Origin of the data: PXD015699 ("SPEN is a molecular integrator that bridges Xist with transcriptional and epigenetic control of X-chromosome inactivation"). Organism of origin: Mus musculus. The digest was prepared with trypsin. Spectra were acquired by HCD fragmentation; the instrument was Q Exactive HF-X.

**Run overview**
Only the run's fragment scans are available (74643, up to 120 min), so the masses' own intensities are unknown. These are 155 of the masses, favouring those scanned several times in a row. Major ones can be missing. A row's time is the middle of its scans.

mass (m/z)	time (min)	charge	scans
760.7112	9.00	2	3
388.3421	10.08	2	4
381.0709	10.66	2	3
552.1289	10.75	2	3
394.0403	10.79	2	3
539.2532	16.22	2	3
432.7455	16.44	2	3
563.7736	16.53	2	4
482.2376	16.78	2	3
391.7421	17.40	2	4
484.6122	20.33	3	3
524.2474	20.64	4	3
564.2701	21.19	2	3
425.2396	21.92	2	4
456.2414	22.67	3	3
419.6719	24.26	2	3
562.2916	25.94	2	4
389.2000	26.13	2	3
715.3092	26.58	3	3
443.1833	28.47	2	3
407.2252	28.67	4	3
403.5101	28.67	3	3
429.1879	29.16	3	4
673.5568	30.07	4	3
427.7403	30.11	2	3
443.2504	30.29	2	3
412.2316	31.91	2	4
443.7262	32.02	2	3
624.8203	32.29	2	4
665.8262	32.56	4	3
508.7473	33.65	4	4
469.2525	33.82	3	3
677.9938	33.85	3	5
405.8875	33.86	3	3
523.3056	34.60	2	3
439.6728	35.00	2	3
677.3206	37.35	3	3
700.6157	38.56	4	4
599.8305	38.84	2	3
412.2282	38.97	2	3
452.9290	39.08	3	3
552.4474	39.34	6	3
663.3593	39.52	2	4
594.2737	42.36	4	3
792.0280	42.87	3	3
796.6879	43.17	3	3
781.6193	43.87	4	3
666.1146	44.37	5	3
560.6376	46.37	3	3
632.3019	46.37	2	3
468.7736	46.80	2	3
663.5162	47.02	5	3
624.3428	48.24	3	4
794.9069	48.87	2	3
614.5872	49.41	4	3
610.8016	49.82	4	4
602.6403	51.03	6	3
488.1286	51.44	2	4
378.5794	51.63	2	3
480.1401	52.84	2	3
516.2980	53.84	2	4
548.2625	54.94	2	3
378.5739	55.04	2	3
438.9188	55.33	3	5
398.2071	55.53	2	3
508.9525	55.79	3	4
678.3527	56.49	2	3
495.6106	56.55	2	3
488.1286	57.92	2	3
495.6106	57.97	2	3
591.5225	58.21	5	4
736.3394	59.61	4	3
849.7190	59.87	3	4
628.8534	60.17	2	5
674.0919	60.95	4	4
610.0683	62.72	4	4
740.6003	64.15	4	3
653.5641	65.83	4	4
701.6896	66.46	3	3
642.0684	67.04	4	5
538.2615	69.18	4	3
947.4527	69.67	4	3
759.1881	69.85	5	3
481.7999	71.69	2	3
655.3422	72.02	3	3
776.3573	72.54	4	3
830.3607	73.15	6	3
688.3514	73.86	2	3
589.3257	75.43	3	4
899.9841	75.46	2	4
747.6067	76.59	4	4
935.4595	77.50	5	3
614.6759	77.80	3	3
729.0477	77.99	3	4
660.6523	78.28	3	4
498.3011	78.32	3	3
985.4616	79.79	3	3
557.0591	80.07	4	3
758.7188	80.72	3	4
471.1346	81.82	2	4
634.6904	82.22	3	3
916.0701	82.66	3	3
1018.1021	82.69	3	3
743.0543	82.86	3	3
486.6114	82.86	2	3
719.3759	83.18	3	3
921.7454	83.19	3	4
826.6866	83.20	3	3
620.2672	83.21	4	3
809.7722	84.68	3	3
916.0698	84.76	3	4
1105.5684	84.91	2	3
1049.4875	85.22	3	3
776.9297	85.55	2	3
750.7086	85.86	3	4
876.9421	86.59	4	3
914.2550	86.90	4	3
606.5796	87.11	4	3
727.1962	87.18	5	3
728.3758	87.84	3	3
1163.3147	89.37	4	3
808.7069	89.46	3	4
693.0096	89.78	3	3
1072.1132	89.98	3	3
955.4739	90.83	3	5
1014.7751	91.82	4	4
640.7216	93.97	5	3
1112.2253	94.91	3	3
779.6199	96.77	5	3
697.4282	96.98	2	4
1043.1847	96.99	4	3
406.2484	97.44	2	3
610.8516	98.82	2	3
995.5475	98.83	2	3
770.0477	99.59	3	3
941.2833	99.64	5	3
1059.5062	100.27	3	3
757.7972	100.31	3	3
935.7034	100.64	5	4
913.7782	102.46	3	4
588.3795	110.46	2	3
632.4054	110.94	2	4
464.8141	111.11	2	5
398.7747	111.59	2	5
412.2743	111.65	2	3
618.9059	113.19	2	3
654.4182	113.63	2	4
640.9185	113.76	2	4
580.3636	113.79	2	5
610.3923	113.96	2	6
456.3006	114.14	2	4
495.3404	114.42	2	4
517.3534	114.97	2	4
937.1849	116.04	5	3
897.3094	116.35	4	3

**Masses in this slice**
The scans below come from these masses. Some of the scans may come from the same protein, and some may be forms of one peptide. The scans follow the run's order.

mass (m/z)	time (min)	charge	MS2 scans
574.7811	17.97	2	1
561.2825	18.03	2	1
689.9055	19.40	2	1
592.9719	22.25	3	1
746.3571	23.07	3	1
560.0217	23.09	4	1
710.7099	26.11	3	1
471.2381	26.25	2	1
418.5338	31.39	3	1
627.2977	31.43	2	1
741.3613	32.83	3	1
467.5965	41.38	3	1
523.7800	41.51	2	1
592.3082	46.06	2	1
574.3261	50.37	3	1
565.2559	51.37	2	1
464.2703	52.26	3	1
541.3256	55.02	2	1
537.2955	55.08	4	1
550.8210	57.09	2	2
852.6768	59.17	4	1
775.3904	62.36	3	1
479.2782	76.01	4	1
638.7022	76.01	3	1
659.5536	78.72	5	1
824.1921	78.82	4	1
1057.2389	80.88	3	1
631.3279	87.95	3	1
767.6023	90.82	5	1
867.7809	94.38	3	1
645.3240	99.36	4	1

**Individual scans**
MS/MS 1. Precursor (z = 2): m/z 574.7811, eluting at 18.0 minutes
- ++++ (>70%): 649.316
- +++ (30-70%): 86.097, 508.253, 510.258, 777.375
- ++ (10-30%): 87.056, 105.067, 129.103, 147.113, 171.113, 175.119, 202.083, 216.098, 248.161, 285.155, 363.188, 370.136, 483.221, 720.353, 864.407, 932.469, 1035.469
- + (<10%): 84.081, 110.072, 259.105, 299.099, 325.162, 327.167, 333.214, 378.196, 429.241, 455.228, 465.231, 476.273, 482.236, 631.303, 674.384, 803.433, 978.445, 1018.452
Peaks accounted for:
84.081  imm. K-NH3
86.097  imm. L/I
87.056  imm. N
129.103  y_1-H2O
147.113  y_1
171.113  b_2
202.083  internal NS
216.098  internal SGA
259.105  internal GNS
285.155  b_3
325.162  y_7++
378.196  y_4
465.231  y_5
482.236  b_6-H2O
483.221  b_6-NH3
631.303  y_7-H2O
649.316  y_7
720.353  y_8
777.375  y_9
864.407  y_10
978.445  y_11
1018.452  y_12-NH3
1035.469  y_12
Call: LGNSGAPSSSSGK - 99%
From: MAX gene-associated protein (Mga, A2AWL7)

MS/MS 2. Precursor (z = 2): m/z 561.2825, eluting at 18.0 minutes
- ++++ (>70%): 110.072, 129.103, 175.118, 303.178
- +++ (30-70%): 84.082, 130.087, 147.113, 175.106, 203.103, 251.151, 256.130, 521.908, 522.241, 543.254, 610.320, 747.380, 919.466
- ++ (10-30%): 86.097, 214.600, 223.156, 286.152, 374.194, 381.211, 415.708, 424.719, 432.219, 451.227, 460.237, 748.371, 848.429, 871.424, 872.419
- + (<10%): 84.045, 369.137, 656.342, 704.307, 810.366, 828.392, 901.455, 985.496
Peaks accounted for:
84.045  imm. Q-NH3
84.082  imm. K-NH3
110.072  imm. H
129.103  y_1-H2O
130.087  y_1-NH3
147.113  y_1
175.106  a_2
203.103  b_2
256.130  b_3-H2O
374.194  y_6++
381.211  y_3
415.708  y_7-H2O++
424.719  y_7++
451.227  y_8-H2O++
460.237  y_8++
610.320  y_5
747.380  y_6
828.392  b_8
848.429  y_7
901.455  y_8-H2O
919.466  y_8
Call: TTATHTQSFK - 99%
From: MAX gene-associated protein (Mga, A2AWL7)

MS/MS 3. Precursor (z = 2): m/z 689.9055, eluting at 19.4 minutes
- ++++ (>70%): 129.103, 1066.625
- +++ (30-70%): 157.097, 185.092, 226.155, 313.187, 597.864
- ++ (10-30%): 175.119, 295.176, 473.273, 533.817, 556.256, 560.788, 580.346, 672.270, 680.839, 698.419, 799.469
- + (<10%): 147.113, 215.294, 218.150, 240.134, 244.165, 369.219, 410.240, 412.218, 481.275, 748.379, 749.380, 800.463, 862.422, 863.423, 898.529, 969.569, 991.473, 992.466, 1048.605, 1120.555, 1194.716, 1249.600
Peaks accounted for:
129.103  y_1-H2O
147.113  y_1
157.097  a_2
185.092  b_2
218.150  y_2
226.155  internal PK
295.176  b_3-H2O
313.187  b_3
410.240  b_4
473.273  y_5
481.275  b_5
533.817  y_11++
580.346  b_6
597.864  y_12++
698.419  y_7
799.469  y_8
898.529  y_9
969.569  y_10
1066.625  y_11
1194.716  y_12
Call: SPKPAVTPKPSAAK - 99%
From: Nucleolar and coiled-body phosphoprotein 1 (Nolc1, E9Q5C9)

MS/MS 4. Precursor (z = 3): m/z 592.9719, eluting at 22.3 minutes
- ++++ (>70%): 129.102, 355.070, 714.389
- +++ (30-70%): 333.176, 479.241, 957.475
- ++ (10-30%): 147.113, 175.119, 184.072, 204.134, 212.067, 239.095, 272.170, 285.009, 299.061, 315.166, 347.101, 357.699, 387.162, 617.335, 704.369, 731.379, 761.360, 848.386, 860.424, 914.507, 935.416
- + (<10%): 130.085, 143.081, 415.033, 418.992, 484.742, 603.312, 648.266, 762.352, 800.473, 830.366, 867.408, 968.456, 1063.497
Peaks accounted for:
129.102  y_1-H2O
130.085  y_1-NH3
147.113  y_1
204.134  y_2
315.166  y_3-H2O
333.176  y_3
357.699  y_6++
387.162  internal RDD
617.335  y_5
648.266  b_6
714.389  y_6
761.360  b_7
830.366  b_8-H2O
848.386  b_8
935.416  b_9
1063.497  b_10
Call: GFRDDGLSSKPQREGK - 99%
From: MAX gene-associated protein (Mga, A2AWL7)

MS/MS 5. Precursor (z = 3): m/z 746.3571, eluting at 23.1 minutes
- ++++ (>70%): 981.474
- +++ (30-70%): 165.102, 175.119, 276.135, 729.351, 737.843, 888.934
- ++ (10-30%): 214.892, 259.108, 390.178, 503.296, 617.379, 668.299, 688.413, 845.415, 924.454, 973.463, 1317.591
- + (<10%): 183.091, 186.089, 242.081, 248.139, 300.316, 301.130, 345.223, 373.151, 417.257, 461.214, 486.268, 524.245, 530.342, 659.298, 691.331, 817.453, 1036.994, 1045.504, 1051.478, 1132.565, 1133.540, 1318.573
Peaks accounted for:
175.119  y_1
186.089  internal NA
248.139  a_2
259.108  b_2-NH3
276.135  b_2
373.151  b_3-NH3
390.178  b_3
417.257  y_3
461.214  b_4
530.342  y_4
617.379  y_5
688.413  y_6
817.453  y_7
845.415  y_16++
888.934  y_17++
924.454  y_18++
981.474  y_19++
1036.994  y_20-NH3++
1045.504  y_20++
1132.565  y_11
Call: FQNASASRNEGGNSEASLKNR - 99%
From: MAX gene-associated protein (Mga, A2AWL7)

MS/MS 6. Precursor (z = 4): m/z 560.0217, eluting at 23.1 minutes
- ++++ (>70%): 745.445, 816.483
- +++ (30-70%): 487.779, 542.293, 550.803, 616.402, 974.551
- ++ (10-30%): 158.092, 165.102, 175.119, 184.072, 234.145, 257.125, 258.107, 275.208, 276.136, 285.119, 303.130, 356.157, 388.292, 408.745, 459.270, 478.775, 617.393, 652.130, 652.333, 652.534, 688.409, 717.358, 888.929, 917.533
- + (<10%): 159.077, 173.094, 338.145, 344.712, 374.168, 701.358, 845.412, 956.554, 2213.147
The same neutral mass as scan 5, at another charge and at about the same time. Recurring here: that scan's b_2, y_1, y_6, y_16++ and y_17++.
Peaks accounted for:
158.092  y_1-NH3
175.119  y_1
276.136  b_2
344.712  y_6++
688.409  y_6
845.412  y_16++
888.929  y_17++
Call: FQNASASRNEGGNSEASLKNR - 90%
From: MAX gene-associated protein (Mga, A2AWL7)

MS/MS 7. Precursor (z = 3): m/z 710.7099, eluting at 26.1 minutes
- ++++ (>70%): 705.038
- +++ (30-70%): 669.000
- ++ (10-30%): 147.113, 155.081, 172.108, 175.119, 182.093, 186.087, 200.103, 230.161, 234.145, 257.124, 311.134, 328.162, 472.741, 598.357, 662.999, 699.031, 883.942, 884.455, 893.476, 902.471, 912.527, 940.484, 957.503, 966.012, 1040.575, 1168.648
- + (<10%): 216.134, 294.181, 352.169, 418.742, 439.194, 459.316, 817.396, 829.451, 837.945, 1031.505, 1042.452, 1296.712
Peaks accounted for:
147.113  y_1
155.081  internal PG
172.108  a_2
182.093  b_2-H2O
186.087  internal QG
200.103  b_2
216.134  y_2-H2O
234.145  y_2
257.124  internal QQ
311.134  b_3-NH3
328.162  b_3
352.169  b_6-H2O++
439.194  b_4-NH3
472.741  b_8-H2O++
598.357  y_6
705.038  p-NH3+++
817.396  b_7-NH3
829.451  y_15-NH3++
883.942  b_16-NH3++
893.476  y_16-NH3++
912.527  y_9
940.484  b_17-NH3++
957.503  y_17-NH3++
966.012  y_17++
1040.575  y_10
1168.648  y_11
1296.712  y_12
Call: QAQQQHLQQQGTRPPGLSK - 99%
From: MAX gene-associated protein (Mga, A2AWL7)

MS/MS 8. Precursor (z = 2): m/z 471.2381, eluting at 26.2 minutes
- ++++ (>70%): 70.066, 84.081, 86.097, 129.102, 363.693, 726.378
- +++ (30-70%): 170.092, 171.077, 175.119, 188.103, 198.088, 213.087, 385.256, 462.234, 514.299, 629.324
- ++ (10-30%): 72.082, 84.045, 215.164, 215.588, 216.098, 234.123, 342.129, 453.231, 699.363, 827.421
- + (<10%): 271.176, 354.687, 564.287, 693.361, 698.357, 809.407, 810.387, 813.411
Peaks accounted for:
70.066  imm. P
84.045  imm. E-H2O
86.097  imm. L/I
175.119  y_1
188.103  a_2
198.088  b_2-H2O
213.087  internal PD
216.098  b_2
271.176  y_2-NH3
342.129  internal PDE
354.687  y_6-H2O++
363.693  y_6++
385.256  y_3
462.234  p-H2O++
514.299  y_4
629.324  y_5
726.378  y_6
813.411  y_7
Call: QSPDEPLR - 99%
From: TAR DNA-binding protein 43 (Tardbp, Q921F2)

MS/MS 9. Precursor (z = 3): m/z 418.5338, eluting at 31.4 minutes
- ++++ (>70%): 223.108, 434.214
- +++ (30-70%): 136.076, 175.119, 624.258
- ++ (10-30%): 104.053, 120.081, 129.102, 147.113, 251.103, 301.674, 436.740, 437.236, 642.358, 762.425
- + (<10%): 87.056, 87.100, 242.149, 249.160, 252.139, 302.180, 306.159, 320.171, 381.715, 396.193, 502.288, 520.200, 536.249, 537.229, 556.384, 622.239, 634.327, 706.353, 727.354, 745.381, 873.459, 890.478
Peaks accounted for:
87.056  imm. N
104.053  imm. M
136.076  imm. Y
175.119  y_1
306.159  y_2
320.171  b_2
434.214  b_3
520.200  y_4-NH3
537.229  y_4
624.258  y_5
Call: YRNPVSQCMR - 99%
From: TAR DNA-binding protein 43 (Tardbp, Q921F2)

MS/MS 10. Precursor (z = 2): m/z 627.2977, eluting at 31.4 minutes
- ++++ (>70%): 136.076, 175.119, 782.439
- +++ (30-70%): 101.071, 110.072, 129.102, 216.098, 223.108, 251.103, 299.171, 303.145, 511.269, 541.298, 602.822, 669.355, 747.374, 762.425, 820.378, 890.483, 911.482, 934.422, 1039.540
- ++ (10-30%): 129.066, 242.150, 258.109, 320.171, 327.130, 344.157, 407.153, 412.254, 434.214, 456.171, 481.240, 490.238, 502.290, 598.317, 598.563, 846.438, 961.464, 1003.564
Same neutral mass as scan 9, at another charge and at about the same time. The peaks in common include that scan's b_2, b_3 and y_1.
Peaks accounted for:
101.071  imm. Q
136.076  imm. Y
175.119  y_1
303.145  b_2-NH3
320.171  b_2
434.214  b_3
820.378  y_7
934.422  y_8
Call: YRNPVSQCMR - 90%
From: TAR DNA-binding protein 43 (Tardbp, Q921F2)

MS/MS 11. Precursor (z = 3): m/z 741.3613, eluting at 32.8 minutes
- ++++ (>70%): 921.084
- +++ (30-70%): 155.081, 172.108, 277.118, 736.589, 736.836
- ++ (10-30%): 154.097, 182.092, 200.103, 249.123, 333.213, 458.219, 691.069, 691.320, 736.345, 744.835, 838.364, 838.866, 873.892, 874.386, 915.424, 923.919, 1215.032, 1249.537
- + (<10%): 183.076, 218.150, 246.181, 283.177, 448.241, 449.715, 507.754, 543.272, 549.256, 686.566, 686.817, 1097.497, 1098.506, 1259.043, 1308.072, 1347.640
Peaks accounted for:
218.150  y_2
249.123  a_2
277.118  b_2
1347.640  y_12
Call: FELSGNQVKEQQSNSQAEAK - 60% or none of these - 40%
From: MAX gene-associated protein (Mga, A2AWL7), if the peptide is right

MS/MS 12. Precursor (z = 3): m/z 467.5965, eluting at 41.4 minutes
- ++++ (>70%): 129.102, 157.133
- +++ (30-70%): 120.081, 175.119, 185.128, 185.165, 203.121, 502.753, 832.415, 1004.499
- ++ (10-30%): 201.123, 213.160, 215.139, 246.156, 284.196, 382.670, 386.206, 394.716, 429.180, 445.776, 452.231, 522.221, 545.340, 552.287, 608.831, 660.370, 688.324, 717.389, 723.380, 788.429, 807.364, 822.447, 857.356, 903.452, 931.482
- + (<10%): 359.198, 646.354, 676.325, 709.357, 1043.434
Peaks accounted for:
157.133  a_2
175.119  y_1
185.128  b_2
386.206  y_6-NH3++
394.716  y_6++
452.231  y_7++
502.753  y_8++
545.340  y_4
552.287  y_9++
608.831  y_10++
660.370  y_5
788.429  y_6
903.452  y_7
1004.499  y_8
Call: ALLVTDQDEKLR - 99%
From: Ubiquitin carboxyl-terminal hydrolase 8 (Usp8, Q80U87)

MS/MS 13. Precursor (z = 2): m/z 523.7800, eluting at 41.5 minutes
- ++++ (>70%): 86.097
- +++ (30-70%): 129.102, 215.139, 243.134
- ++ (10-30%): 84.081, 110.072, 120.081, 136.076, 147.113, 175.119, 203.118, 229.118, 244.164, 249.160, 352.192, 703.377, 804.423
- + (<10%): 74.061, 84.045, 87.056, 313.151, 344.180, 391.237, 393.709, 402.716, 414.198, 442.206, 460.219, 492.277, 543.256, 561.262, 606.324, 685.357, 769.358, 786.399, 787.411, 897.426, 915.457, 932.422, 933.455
Peaks accounted for:
74.061  imm. T
84.045  imm. E-H2O
84.081  imm. K-NH3
86.097  imm. L/I
87.056  imm. N
120.081  imm. F
129.102  y_1-H2O
147.113  y_1
215.139  a_2
243.134  b_2
244.164  y_2
313.151  internal TPN
344.180  b_3
352.192  y_6++
391.237  y_3
393.709  y_7-H2O++
402.716  y_7++
414.198  internal TPNT
460.219  internal PNTF
492.277  y_4
606.324  y_5
703.377  y_6
804.423  y_7
915.457  y_8-H2O
Call: LETPNTFPK - 99%
From: Nucleolar and coiled-body phosphoprotein 1 (Nolc1, E9Q5C9)

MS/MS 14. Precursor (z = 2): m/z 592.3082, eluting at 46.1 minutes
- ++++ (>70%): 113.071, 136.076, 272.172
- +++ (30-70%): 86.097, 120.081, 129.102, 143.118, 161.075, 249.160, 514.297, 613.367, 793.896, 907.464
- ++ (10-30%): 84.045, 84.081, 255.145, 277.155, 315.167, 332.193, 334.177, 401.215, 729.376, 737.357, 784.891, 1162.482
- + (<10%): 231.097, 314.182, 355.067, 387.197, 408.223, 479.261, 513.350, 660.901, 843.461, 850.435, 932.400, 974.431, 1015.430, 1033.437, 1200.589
Peaks accounted for:
84.045  imm. Q-NH3
84.081  imm. K-NH3
86.097  imm. L/I
120.081  imm. F
129.102  y_1-H2O
136.076  imm. Y
249.160  a_2
277.155  b_2
334.177  b_3
408.223  y_3
737.357  y_6
850.435  y_7
907.464  y_8
Call: YIGISQNFNK - 90%
From: MAX gene-associated protein (Mga, A2AWL7)

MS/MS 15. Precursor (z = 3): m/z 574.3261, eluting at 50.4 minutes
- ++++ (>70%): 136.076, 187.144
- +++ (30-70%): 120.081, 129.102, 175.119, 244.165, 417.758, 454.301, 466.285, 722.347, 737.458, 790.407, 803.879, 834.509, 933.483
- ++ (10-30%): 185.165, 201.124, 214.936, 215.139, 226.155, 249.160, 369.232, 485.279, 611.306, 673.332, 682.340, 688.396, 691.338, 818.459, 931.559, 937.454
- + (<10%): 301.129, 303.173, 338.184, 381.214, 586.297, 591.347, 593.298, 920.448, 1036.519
Peaks accounted for:
120.081  b_3-H2O++
129.102  y_1-H2O
136.076  imm. Y
226.155  y_2-H2O
244.165  y_2
369.232  y_7++
381.214  internal SVPP
417.758  y_8++
454.301  y_4
466.285  y_9++
586.297  b_6-H2O
591.347  internal PPSVPL
673.332  b_7-H2O
691.338  b_7
737.458  y_7
790.407  b_8
834.509  y_8
931.559  y_9
Call: KAGPYSSVPPPSVPLPK - 90%
From: Nucleolar and coiled-body phosphoprotein 1 (Nolc1, E9Q5C9)

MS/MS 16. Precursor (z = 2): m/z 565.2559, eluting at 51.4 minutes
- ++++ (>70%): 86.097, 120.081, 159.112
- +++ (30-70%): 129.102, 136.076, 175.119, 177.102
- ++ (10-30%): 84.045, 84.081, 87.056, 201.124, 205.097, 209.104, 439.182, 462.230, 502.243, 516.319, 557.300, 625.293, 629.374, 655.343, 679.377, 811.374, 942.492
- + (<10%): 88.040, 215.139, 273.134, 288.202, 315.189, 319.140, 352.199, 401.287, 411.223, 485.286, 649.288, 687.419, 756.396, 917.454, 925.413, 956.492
Peaks accounted for:
84.045  imm. E-H2O
87.056  imm. N
120.081  imm. F
136.076  imm. Y
175.119  y_1
177.102  a_2
205.097  b_2
319.140  b_3
462.230  y_4
625.293  y_5
811.374  y_6
925.413  y_7
Call: GFNWYGTER - 99%
From: Chromodomain-helicase-DNA-binding protein 1-like (Chd1l, Q9CXF7)
Probably co-isolated: SVSVTPFTYK, charge 2, m/z 564.80; its peaks: y_3 411.223, y_5 655.343, y_6 756.396, y_8 942.492

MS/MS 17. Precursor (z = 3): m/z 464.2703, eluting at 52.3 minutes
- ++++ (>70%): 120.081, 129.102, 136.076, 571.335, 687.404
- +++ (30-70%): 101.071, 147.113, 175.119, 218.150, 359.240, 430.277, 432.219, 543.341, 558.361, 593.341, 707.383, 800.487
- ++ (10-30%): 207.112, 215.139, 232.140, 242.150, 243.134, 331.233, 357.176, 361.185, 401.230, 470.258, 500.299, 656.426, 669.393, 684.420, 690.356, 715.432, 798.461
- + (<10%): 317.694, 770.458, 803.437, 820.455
Peaks accounted for:
120.081  imm. F
136.076  imm. Y
175.119  y_1
359.240  y_3
401.230  b_3
430.277  y_4
500.299  b_4
543.341  a_5
571.335  b_5
593.341  y_5
656.426  a_6
684.420  b_6
690.356  y_6-NH3
707.383  y_6
798.461  b_7
803.437  y_7-NH3
Call: RPFVAINYAAIR - 99%
From: Metastasis-associated protein MTA3 (Mta3, Q924K8)
Probably co-isolated: GAIENLLAK, charge 2, m/z 464.78; its peaks: y_1 147.113, y_2 218.150, b_3 242.150, y_3 331.233, y_5 558.361, y_6 687.404, y_7 800.487

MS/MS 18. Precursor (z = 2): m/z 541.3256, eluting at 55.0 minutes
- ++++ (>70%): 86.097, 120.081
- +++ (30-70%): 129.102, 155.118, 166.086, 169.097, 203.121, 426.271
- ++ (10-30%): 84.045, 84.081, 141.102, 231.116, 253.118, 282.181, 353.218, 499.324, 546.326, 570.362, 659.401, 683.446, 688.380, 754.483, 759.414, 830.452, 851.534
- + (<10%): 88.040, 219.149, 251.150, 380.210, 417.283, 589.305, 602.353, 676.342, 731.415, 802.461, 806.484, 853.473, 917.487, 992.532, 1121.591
Peaks accounted for:
84.081  imm. K-NH3
86.097  imm. L/I
129.102  y_1-H2O
203.121  a_2
231.116  b_2
282.181  internal PAL
353.218  internal PALA
426.271  y_9++
499.324  y_5
570.362  y_6
683.446  y_7
754.483  y_8
851.534  y_9
Call: VMPALAPIAAK - 99%
From: MAX gene-associated protein (Mga, A2AWL7)

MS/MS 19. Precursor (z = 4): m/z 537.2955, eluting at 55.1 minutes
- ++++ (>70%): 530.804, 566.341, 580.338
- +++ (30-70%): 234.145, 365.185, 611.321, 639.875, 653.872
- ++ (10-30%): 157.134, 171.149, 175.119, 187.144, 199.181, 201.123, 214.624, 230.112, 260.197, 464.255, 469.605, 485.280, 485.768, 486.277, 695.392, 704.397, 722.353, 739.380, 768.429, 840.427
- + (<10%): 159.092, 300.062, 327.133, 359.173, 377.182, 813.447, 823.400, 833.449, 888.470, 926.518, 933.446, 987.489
Peaks accounted for:
175.119  b_3-H2O++
230.112  internal TQ
234.145  y_2
359.173  internal FTQ-H2O
365.185  y_3
377.182  internal FTQ
464.255  y_4
530.804  b_11++
580.338  b_12++
611.321  y_5
653.872  b_13++
695.392  b_14-H2O++
704.397  b_14++
722.353  y_6-NH3
739.380  y_6
768.429  b_15++
823.400  y_7-NH3
833.449  b_16-NH3++
840.427  y_7
987.489  y_8
Call: RPIAARPSPGGVFTQFVMSK - 90%
From: MAX gene-associated protein (Mga, A2AWL7)

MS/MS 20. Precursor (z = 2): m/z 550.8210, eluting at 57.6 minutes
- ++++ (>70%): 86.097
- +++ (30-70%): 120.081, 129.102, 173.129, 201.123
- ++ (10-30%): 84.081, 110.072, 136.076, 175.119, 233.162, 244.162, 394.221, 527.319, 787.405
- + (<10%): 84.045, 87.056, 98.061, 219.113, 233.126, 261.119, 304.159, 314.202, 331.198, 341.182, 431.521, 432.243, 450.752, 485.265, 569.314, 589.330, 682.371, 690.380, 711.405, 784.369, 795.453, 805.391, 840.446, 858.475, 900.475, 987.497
Peaks accounted for:
84.081  imm. K-NH3
86.097  imm. L/I
129.102  y_1-H2O
136.076  imm. Y
173.129  a_2
201.123  b_2
244.162  y_2
331.198  y_3
394.221  y_7++
527.319  y_5
690.380  y_6
Call: SILPYPVSPK - 99%
From: MAX gene-associated protein (Mga, A2AWL7)

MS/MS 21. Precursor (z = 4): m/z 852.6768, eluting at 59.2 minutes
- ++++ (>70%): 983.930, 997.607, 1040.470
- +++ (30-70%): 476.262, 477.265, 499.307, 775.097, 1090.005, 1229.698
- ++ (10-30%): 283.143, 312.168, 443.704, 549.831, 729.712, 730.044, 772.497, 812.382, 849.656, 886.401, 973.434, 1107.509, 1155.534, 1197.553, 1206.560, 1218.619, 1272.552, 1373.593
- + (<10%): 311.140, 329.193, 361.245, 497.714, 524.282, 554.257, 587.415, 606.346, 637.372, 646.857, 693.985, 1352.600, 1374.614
Peaks accounted for:
361.245  y_3
443.704  b_8++
499.307  y_9++
524.282  internal PQGQL
549.831  y_10++
587.415  y_5
606.346  y_11-H2O++
637.372  internal PQGQLL
693.985  b_20+++
772.497  y_7
886.401  b_8
973.434  b_9
983.930  b_19++
997.607  y_9
1040.470  b_20++
1090.005  b_21++
1155.534  b_22++
1229.698  y_11
1272.552  b_12
1373.593  b_13
Call: RDQATENASPSDTPHSSANLVMTPQGQLLTLK - 90%
From: MAX gene-associated protein (Mga, A2AWL7)

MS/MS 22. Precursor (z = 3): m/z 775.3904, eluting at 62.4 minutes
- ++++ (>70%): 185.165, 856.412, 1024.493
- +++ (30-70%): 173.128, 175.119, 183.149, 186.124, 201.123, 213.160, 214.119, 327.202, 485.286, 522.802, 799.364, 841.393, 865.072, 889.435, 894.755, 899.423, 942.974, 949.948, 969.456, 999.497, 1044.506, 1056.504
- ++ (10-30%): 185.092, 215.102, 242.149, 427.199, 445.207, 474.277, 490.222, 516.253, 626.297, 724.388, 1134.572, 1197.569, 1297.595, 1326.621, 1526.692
Peaks accounted for:
175.119  y_1
185.165  a_2
213.160  b_2
327.202  b_3
799.364  y_15++
899.423  y_17++
949.948  y_18++
969.456  y_9
1056.504  y_20++
1197.569  y_11
1326.621  y_12
1526.692  y_14
Call: IVNVTSLAAEEDLGGMSGNKYR - 90%
From: MAX gene-associated protein (Mga, A2AWL7)

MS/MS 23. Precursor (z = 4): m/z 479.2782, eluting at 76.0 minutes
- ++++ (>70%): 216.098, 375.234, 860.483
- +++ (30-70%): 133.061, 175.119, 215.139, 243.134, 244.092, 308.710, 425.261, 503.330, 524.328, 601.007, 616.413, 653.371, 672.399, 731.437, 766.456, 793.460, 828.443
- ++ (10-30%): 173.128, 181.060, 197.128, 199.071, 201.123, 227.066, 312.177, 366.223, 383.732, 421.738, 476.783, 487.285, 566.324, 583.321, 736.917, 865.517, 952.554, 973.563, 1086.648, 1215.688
Peaks accounted for:
173.128  a_2
175.119  y_1
201.123  b_2
215.139  internal LE-CO
216.098  internal SQ
243.134  internal LE
308.710  y_5++
366.223  y_6++
375.234  y_3
421.738  y_7-H2O++
487.285  y_8++
503.330  y_4
583.321  b_10-H2O++
601.007  y_15+++
616.413  y_5
672.399  y_11++
731.437  y_6
736.917  y_12++
793.460  y_13++
828.443  b_7
860.483  y_7
973.563  y_8
1086.648  y_9
1215.688  y_10
Call: ISQLEKELIEDLKSLR - 99%
From: MAX gene-associated protein (Mga, A2AWL7)
Probably co-isolated: DQLESVLEVLHR, charge 3, m/z 479.93; its peaks: b_2 244.092, y_2 312.177, y_3 425.261, y_4 524.328, y_5 653.371, y_6 766.456, y_8 952.554

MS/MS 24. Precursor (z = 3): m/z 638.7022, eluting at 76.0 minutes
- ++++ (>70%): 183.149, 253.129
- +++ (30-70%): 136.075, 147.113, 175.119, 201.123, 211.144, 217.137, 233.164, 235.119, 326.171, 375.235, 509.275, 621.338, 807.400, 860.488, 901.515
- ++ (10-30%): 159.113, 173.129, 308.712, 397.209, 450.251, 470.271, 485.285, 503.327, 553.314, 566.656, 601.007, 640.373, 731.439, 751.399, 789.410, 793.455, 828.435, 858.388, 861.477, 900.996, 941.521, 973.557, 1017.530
Same neutral mass as scan 23, at another charge and at about the same time. Recurring here: scan 23's y_3, y_4, y_5++, y_6, y_7, y_8, y_13++ and y_15+++.
Peaks accounted for:
173.129  a_2
175.119  y_1
201.123  b_2
308.712  y_5++
375.235  y_3
503.327  y_4
601.007  y_15+++
731.439  y_6
793.455  y_13++
828.435  b_7
860.488  y_7
861.477  b_15-H2O++
900.996  y_15++
941.521  b_8
973.557  y_8
Call: ISQLEKELIEDLKSLR - 99%
From: MAX gene-associated protein (Mga, A2AWL7)

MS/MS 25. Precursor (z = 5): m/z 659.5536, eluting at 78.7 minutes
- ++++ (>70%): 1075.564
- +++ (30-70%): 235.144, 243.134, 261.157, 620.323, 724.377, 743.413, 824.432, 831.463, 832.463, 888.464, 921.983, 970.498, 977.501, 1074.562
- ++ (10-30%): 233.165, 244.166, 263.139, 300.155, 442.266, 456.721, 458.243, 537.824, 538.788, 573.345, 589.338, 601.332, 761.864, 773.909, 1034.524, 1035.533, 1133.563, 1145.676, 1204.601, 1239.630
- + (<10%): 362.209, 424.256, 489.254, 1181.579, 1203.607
Peaks accounted for:
261.157  y_2
300.155  internal EGI
362.209  internal VYV
489.254  y_8++
537.824  b_10++
538.788  y_9++
573.345  b_11++
601.332  y_5
620.323  y_10++
743.413  b_15++
921.983  b_18++
977.501  y_8
1145.676  b_11
1239.630  y_10
Call: GVRLVEGILHAPDAGWGNLVYVVNYPKDNK - 90%
From: TAR DNA-binding protein 43 (Tardbp, Q921F2)

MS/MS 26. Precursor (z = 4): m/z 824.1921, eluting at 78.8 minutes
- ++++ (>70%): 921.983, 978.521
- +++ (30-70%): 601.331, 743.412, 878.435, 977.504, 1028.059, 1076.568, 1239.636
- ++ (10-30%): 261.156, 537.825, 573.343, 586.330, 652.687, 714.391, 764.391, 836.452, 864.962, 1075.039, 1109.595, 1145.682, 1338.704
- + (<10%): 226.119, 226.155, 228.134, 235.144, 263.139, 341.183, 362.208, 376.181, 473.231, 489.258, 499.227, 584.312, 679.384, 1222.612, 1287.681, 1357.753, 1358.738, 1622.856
The same neutral mass as scan 25, in a different charge state and at about the same time. The peaks in common include that scan's b_11++, b_15++, b_18++, y_2, y_5, y_8, y_8++ and y_10.
Peaks accounted for:
226.155  internal PK
228.134  internal NL
235.144  internal VY-CO
261.156  y_2
263.139  internal VY
341.183  internal PKD
362.208  internal VYV
376.181  y_3
489.258  y_8++
537.825  b_10++
573.343  b_11++
601.331  y_5
652.687  b_19+++
679.384  b_13++
743.412  b_15++
764.391  y_6
836.452  b_16++
864.962  b_17++
878.435  y_7
921.983  b_18++
977.504  y_8
978.521  b_19++
1028.059  b_20++
1075.039  y_19++
1076.568  y_9
1109.595  b_21++
1145.682  b_11
1222.612  y_10-NH3
1239.636  y_10
1338.704  y_11
1357.753  b_13
1622.856  y_14
Call: GVRLVEGILHAPDAGWGNLVYVVNYPKDNK - 99%
From: TAR DNA-binding protein 43 (Tardbp, Q921F2)

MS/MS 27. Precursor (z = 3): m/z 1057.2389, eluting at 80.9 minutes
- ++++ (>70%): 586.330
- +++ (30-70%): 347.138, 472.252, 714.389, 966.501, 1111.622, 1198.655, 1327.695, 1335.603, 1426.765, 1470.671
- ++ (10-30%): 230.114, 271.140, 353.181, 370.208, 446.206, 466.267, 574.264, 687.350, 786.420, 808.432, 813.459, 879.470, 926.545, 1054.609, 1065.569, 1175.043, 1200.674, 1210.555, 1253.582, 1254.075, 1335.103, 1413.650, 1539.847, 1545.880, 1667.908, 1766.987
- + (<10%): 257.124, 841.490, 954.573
Peaks accounted for:
257.124  b_2
353.181  b_3-NH3
370.208  b_3
466.267  b_4-NH3
472.252  y_5
841.490  y_8
954.573  y_9
1426.765  b_28++
1545.880  y_14
Call: QQIILANQDGGTVTGGAPTFFVILKQPGNGK - 60% or none of these - 40%
From: MAX gene-associated protein (Mga, A2AWL7), if the peptide is right

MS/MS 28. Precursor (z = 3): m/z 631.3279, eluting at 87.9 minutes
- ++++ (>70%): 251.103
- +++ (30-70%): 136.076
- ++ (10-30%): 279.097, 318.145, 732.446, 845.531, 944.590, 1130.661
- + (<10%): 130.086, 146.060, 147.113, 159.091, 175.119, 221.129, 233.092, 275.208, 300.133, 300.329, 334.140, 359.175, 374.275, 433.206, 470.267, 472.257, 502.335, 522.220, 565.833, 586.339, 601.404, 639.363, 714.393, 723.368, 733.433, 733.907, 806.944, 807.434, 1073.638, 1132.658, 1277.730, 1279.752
Peaks accounted for:
130.086  y_1-NH3
136.076  imm. Y
147.113  y_1
251.103  a_2
275.208  y_2
279.097  b_2
334.140  internal FGE
359.175  internal MVQ
374.275  y_3
433.206  internal FGEV
472.257  internal LMVQ
502.335  y_4
565.833  y_10++
601.404  y_5
639.363  y_11++
732.446  y_6
806.944  y_14++
845.531  y_7
944.590  y_8
1073.638  y_9
1130.661  y_10
1277.730  y_11
Call: DYFSTFGEVLMVQVKK as its M+1 isotope - 99%
From: TAR DNA-binding protein 43 (Tardbp, Q921F2)

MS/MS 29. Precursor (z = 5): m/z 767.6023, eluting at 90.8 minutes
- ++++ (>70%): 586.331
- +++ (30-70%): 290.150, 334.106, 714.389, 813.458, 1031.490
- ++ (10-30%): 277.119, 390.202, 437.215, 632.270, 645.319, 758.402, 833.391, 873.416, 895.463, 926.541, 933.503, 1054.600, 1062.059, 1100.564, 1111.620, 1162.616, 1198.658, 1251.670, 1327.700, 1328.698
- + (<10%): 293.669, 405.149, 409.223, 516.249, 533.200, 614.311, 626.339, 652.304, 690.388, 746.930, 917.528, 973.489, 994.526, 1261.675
Peaks accounted for:
290.150  b_3
409.223  a_4
437.215  b_4
626.339  y_12++
645.319  y_6
690.388  y_13++
746.930  y_14++
758.402  y_7
895.463  y_8
917.528  y_17++
994.526  y_9
1062.059  y_20++
1251.670  y_12
1261.675  y_24++
Call: AFAFVTFADDKVAQSLCGEDLIIKGISVHISNAEPK - 90%
From: TAR DNA-binding protein 43 (Tardbp, Q921F2)

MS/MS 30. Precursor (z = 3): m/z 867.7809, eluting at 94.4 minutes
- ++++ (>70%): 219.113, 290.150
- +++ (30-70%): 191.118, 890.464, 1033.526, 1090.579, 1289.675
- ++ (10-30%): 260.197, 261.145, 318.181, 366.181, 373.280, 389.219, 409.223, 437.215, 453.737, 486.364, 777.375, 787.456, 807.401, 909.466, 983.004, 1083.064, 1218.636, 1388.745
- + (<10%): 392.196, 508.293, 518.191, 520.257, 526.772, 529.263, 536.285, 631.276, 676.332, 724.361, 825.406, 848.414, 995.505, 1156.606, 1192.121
Peaks accounted for:
191.118  a_2
219.113  b_2
260.197  y_2
290.150  b_3
318.181  internal AFV
366.181  internal FAF
373.280  y_3
409.223  a_4
437.215  b_4
486.364  y_4
508.293  a_5
536.285  b_5
787.456  y_7
890.464  y_8
909.466  y_17++
983.004  y_18++
1033.526  y_19++
1083.064  y_20++
1090.579  y_10
1192.121  y_22++
1218.636  y_11
1289.675  y_12
1388.745  y_13
Call: AFAFVTFADDKVAQSLCGEDLIIK - 99%
From: TAR DNA-binding protein 43 (Tardbp, Q921F2)

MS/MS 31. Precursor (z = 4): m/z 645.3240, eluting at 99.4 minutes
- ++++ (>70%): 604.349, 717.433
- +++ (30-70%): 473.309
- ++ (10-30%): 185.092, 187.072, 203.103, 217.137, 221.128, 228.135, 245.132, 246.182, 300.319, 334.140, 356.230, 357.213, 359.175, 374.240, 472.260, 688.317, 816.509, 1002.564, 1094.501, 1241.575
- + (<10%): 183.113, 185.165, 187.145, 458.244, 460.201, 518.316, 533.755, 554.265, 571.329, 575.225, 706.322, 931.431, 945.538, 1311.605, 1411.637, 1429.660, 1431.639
Peaks accounted for:
185.092  b_2-H2O
187.072  internal GE
203.103  b_2
217.137  internal LM-CO
228.135  internal VQ
245.132  internal LM
246.182  y_2
334.140  internal FGE
356.230  y_3-H2O
357.213  y_3-NH3
359.175  internal MVQ
374.240  y_3
458.244  internal MVQV
460.201  b_4
472.260  internal LMVQ
473.309  y_4
554.265  internal KDYF
575.225  b_5
604.349  y_5
688.317  b_6
706.322  b_12-H2O++
717.433  y_6
816.509  y_7
931.431  b_8
945.538  y_8
1002.564  y_9
1094.501  b_9
1241.575  b_10
1411.637  b_12-H2O
1429.660  b_12
Call: TTEQDLKDYFSTFGEVLMVQVK - 99%
From: TAR DNA-binding protein 43 (Tardbp, Q921F2)

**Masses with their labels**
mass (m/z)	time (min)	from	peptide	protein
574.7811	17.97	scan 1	LGNSGAPSSSSGK	Mga
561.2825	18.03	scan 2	TTATHTQSFK	Mga
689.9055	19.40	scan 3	SPKPAVTPKPSAAK	Nolc1
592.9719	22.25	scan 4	GFRDDGLSSKPQREGK	Mga
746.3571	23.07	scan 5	FQNASASRNEGGNSEASLKNR	Mga
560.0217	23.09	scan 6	FQNASASRNEGGNSEASLKNR	Mga
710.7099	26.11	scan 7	QAQQQHLQQQGTRPPGLSK	Mga
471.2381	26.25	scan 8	QSPDEPLR	Tardbp
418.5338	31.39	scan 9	YRNPVSQCMR	Tardbp
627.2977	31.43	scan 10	YRNPVSQCMR	Tardbp
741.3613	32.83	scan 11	FELSGNQVKEQQSNSQAEAK (uncertain)	Mga, if the peptide is right
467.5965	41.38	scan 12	ALLVTDQDEKLR	Usp8
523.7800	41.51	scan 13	LETPNTFPK	Nolc1
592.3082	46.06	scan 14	YIGISQNFNK	Mga
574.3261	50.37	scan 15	KAGPYSSVPPPSVPLPK	Nolc1
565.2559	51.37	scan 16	GFNWYGTER	Chd1l
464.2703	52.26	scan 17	RPFVAINYAAIR	Mta3
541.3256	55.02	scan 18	VMPALAPIAAK	Mga
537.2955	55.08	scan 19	RPIAARPSPGGVFTQFVMSK	Mga
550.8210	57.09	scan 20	SILPYPVSPK	Mga
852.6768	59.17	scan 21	RDQATENASPSDTPHSSANLVMTPQGQLLTLK	Mga
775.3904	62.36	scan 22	IVNVTSLAAEEDLGGMSGNKYR	Mga
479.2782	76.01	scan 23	ISQLEKELIEDLKSLR	Mga
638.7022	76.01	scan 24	ISQLEKELIEDLKSLR	Mga
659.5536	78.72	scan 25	GVRLVEGILHAPDAGWGNLVYVVNYPKDNK	Tardbp
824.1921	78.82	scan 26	GVRLVEGILHAPDAGWGNLVYVVNYPKDNK	Tardbp
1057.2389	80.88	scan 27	QQIILANQDGGTVTGGAPTFFVILKQPGNGK (uncertain)	Mga, if the peptide is right
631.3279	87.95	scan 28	DYFSTFGEVLMVQVKK as its M+1 isotope	Tardbp
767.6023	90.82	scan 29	AFAFVTFADDKVAQSLCGEDLIIKGISVHISNAEPK	Tardbp
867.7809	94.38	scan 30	AFAFVTFADDKVAQSLCGEDLIIK	Tardbp
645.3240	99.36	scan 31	TTEQDLKDYFSTFGEVLMVQVK	Tardbp

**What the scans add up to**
- Scans 1, 2, 4, 5, 6, 7, 14, 18, 19, 20, 21, 22, 23 and 24: 12 peptides of MAX gene-associated protein (Mga, A2AWL7). These scans cover residues 257-272, 700-715, 796-816, 914-923, 969-987, 1518-1537, 2132-2141, 2308-2317, 2516-2547, 2590-2611, 2948-2958 and 2991-3003 of its 3003 residues. Scans 11 and 27 may belong here too.
- Scans 3, 13 and 15: 3 peptides of Nucleolar and coiled-body phosphoprotein 1 (Nolc1, E9Q5C9). These scans cover residues 294-310, 394-407 and 608-616 of its 702 residues.
- Scans 8, 9, 10, 25, 26, 28, 29, 30 and 31: 7 peptides of TAR DNA-binding protein 43 (Tardbp, Q921F2). These scans cover residues 43-82, 115-137, 182-189 and 228-263 of its 414 residues.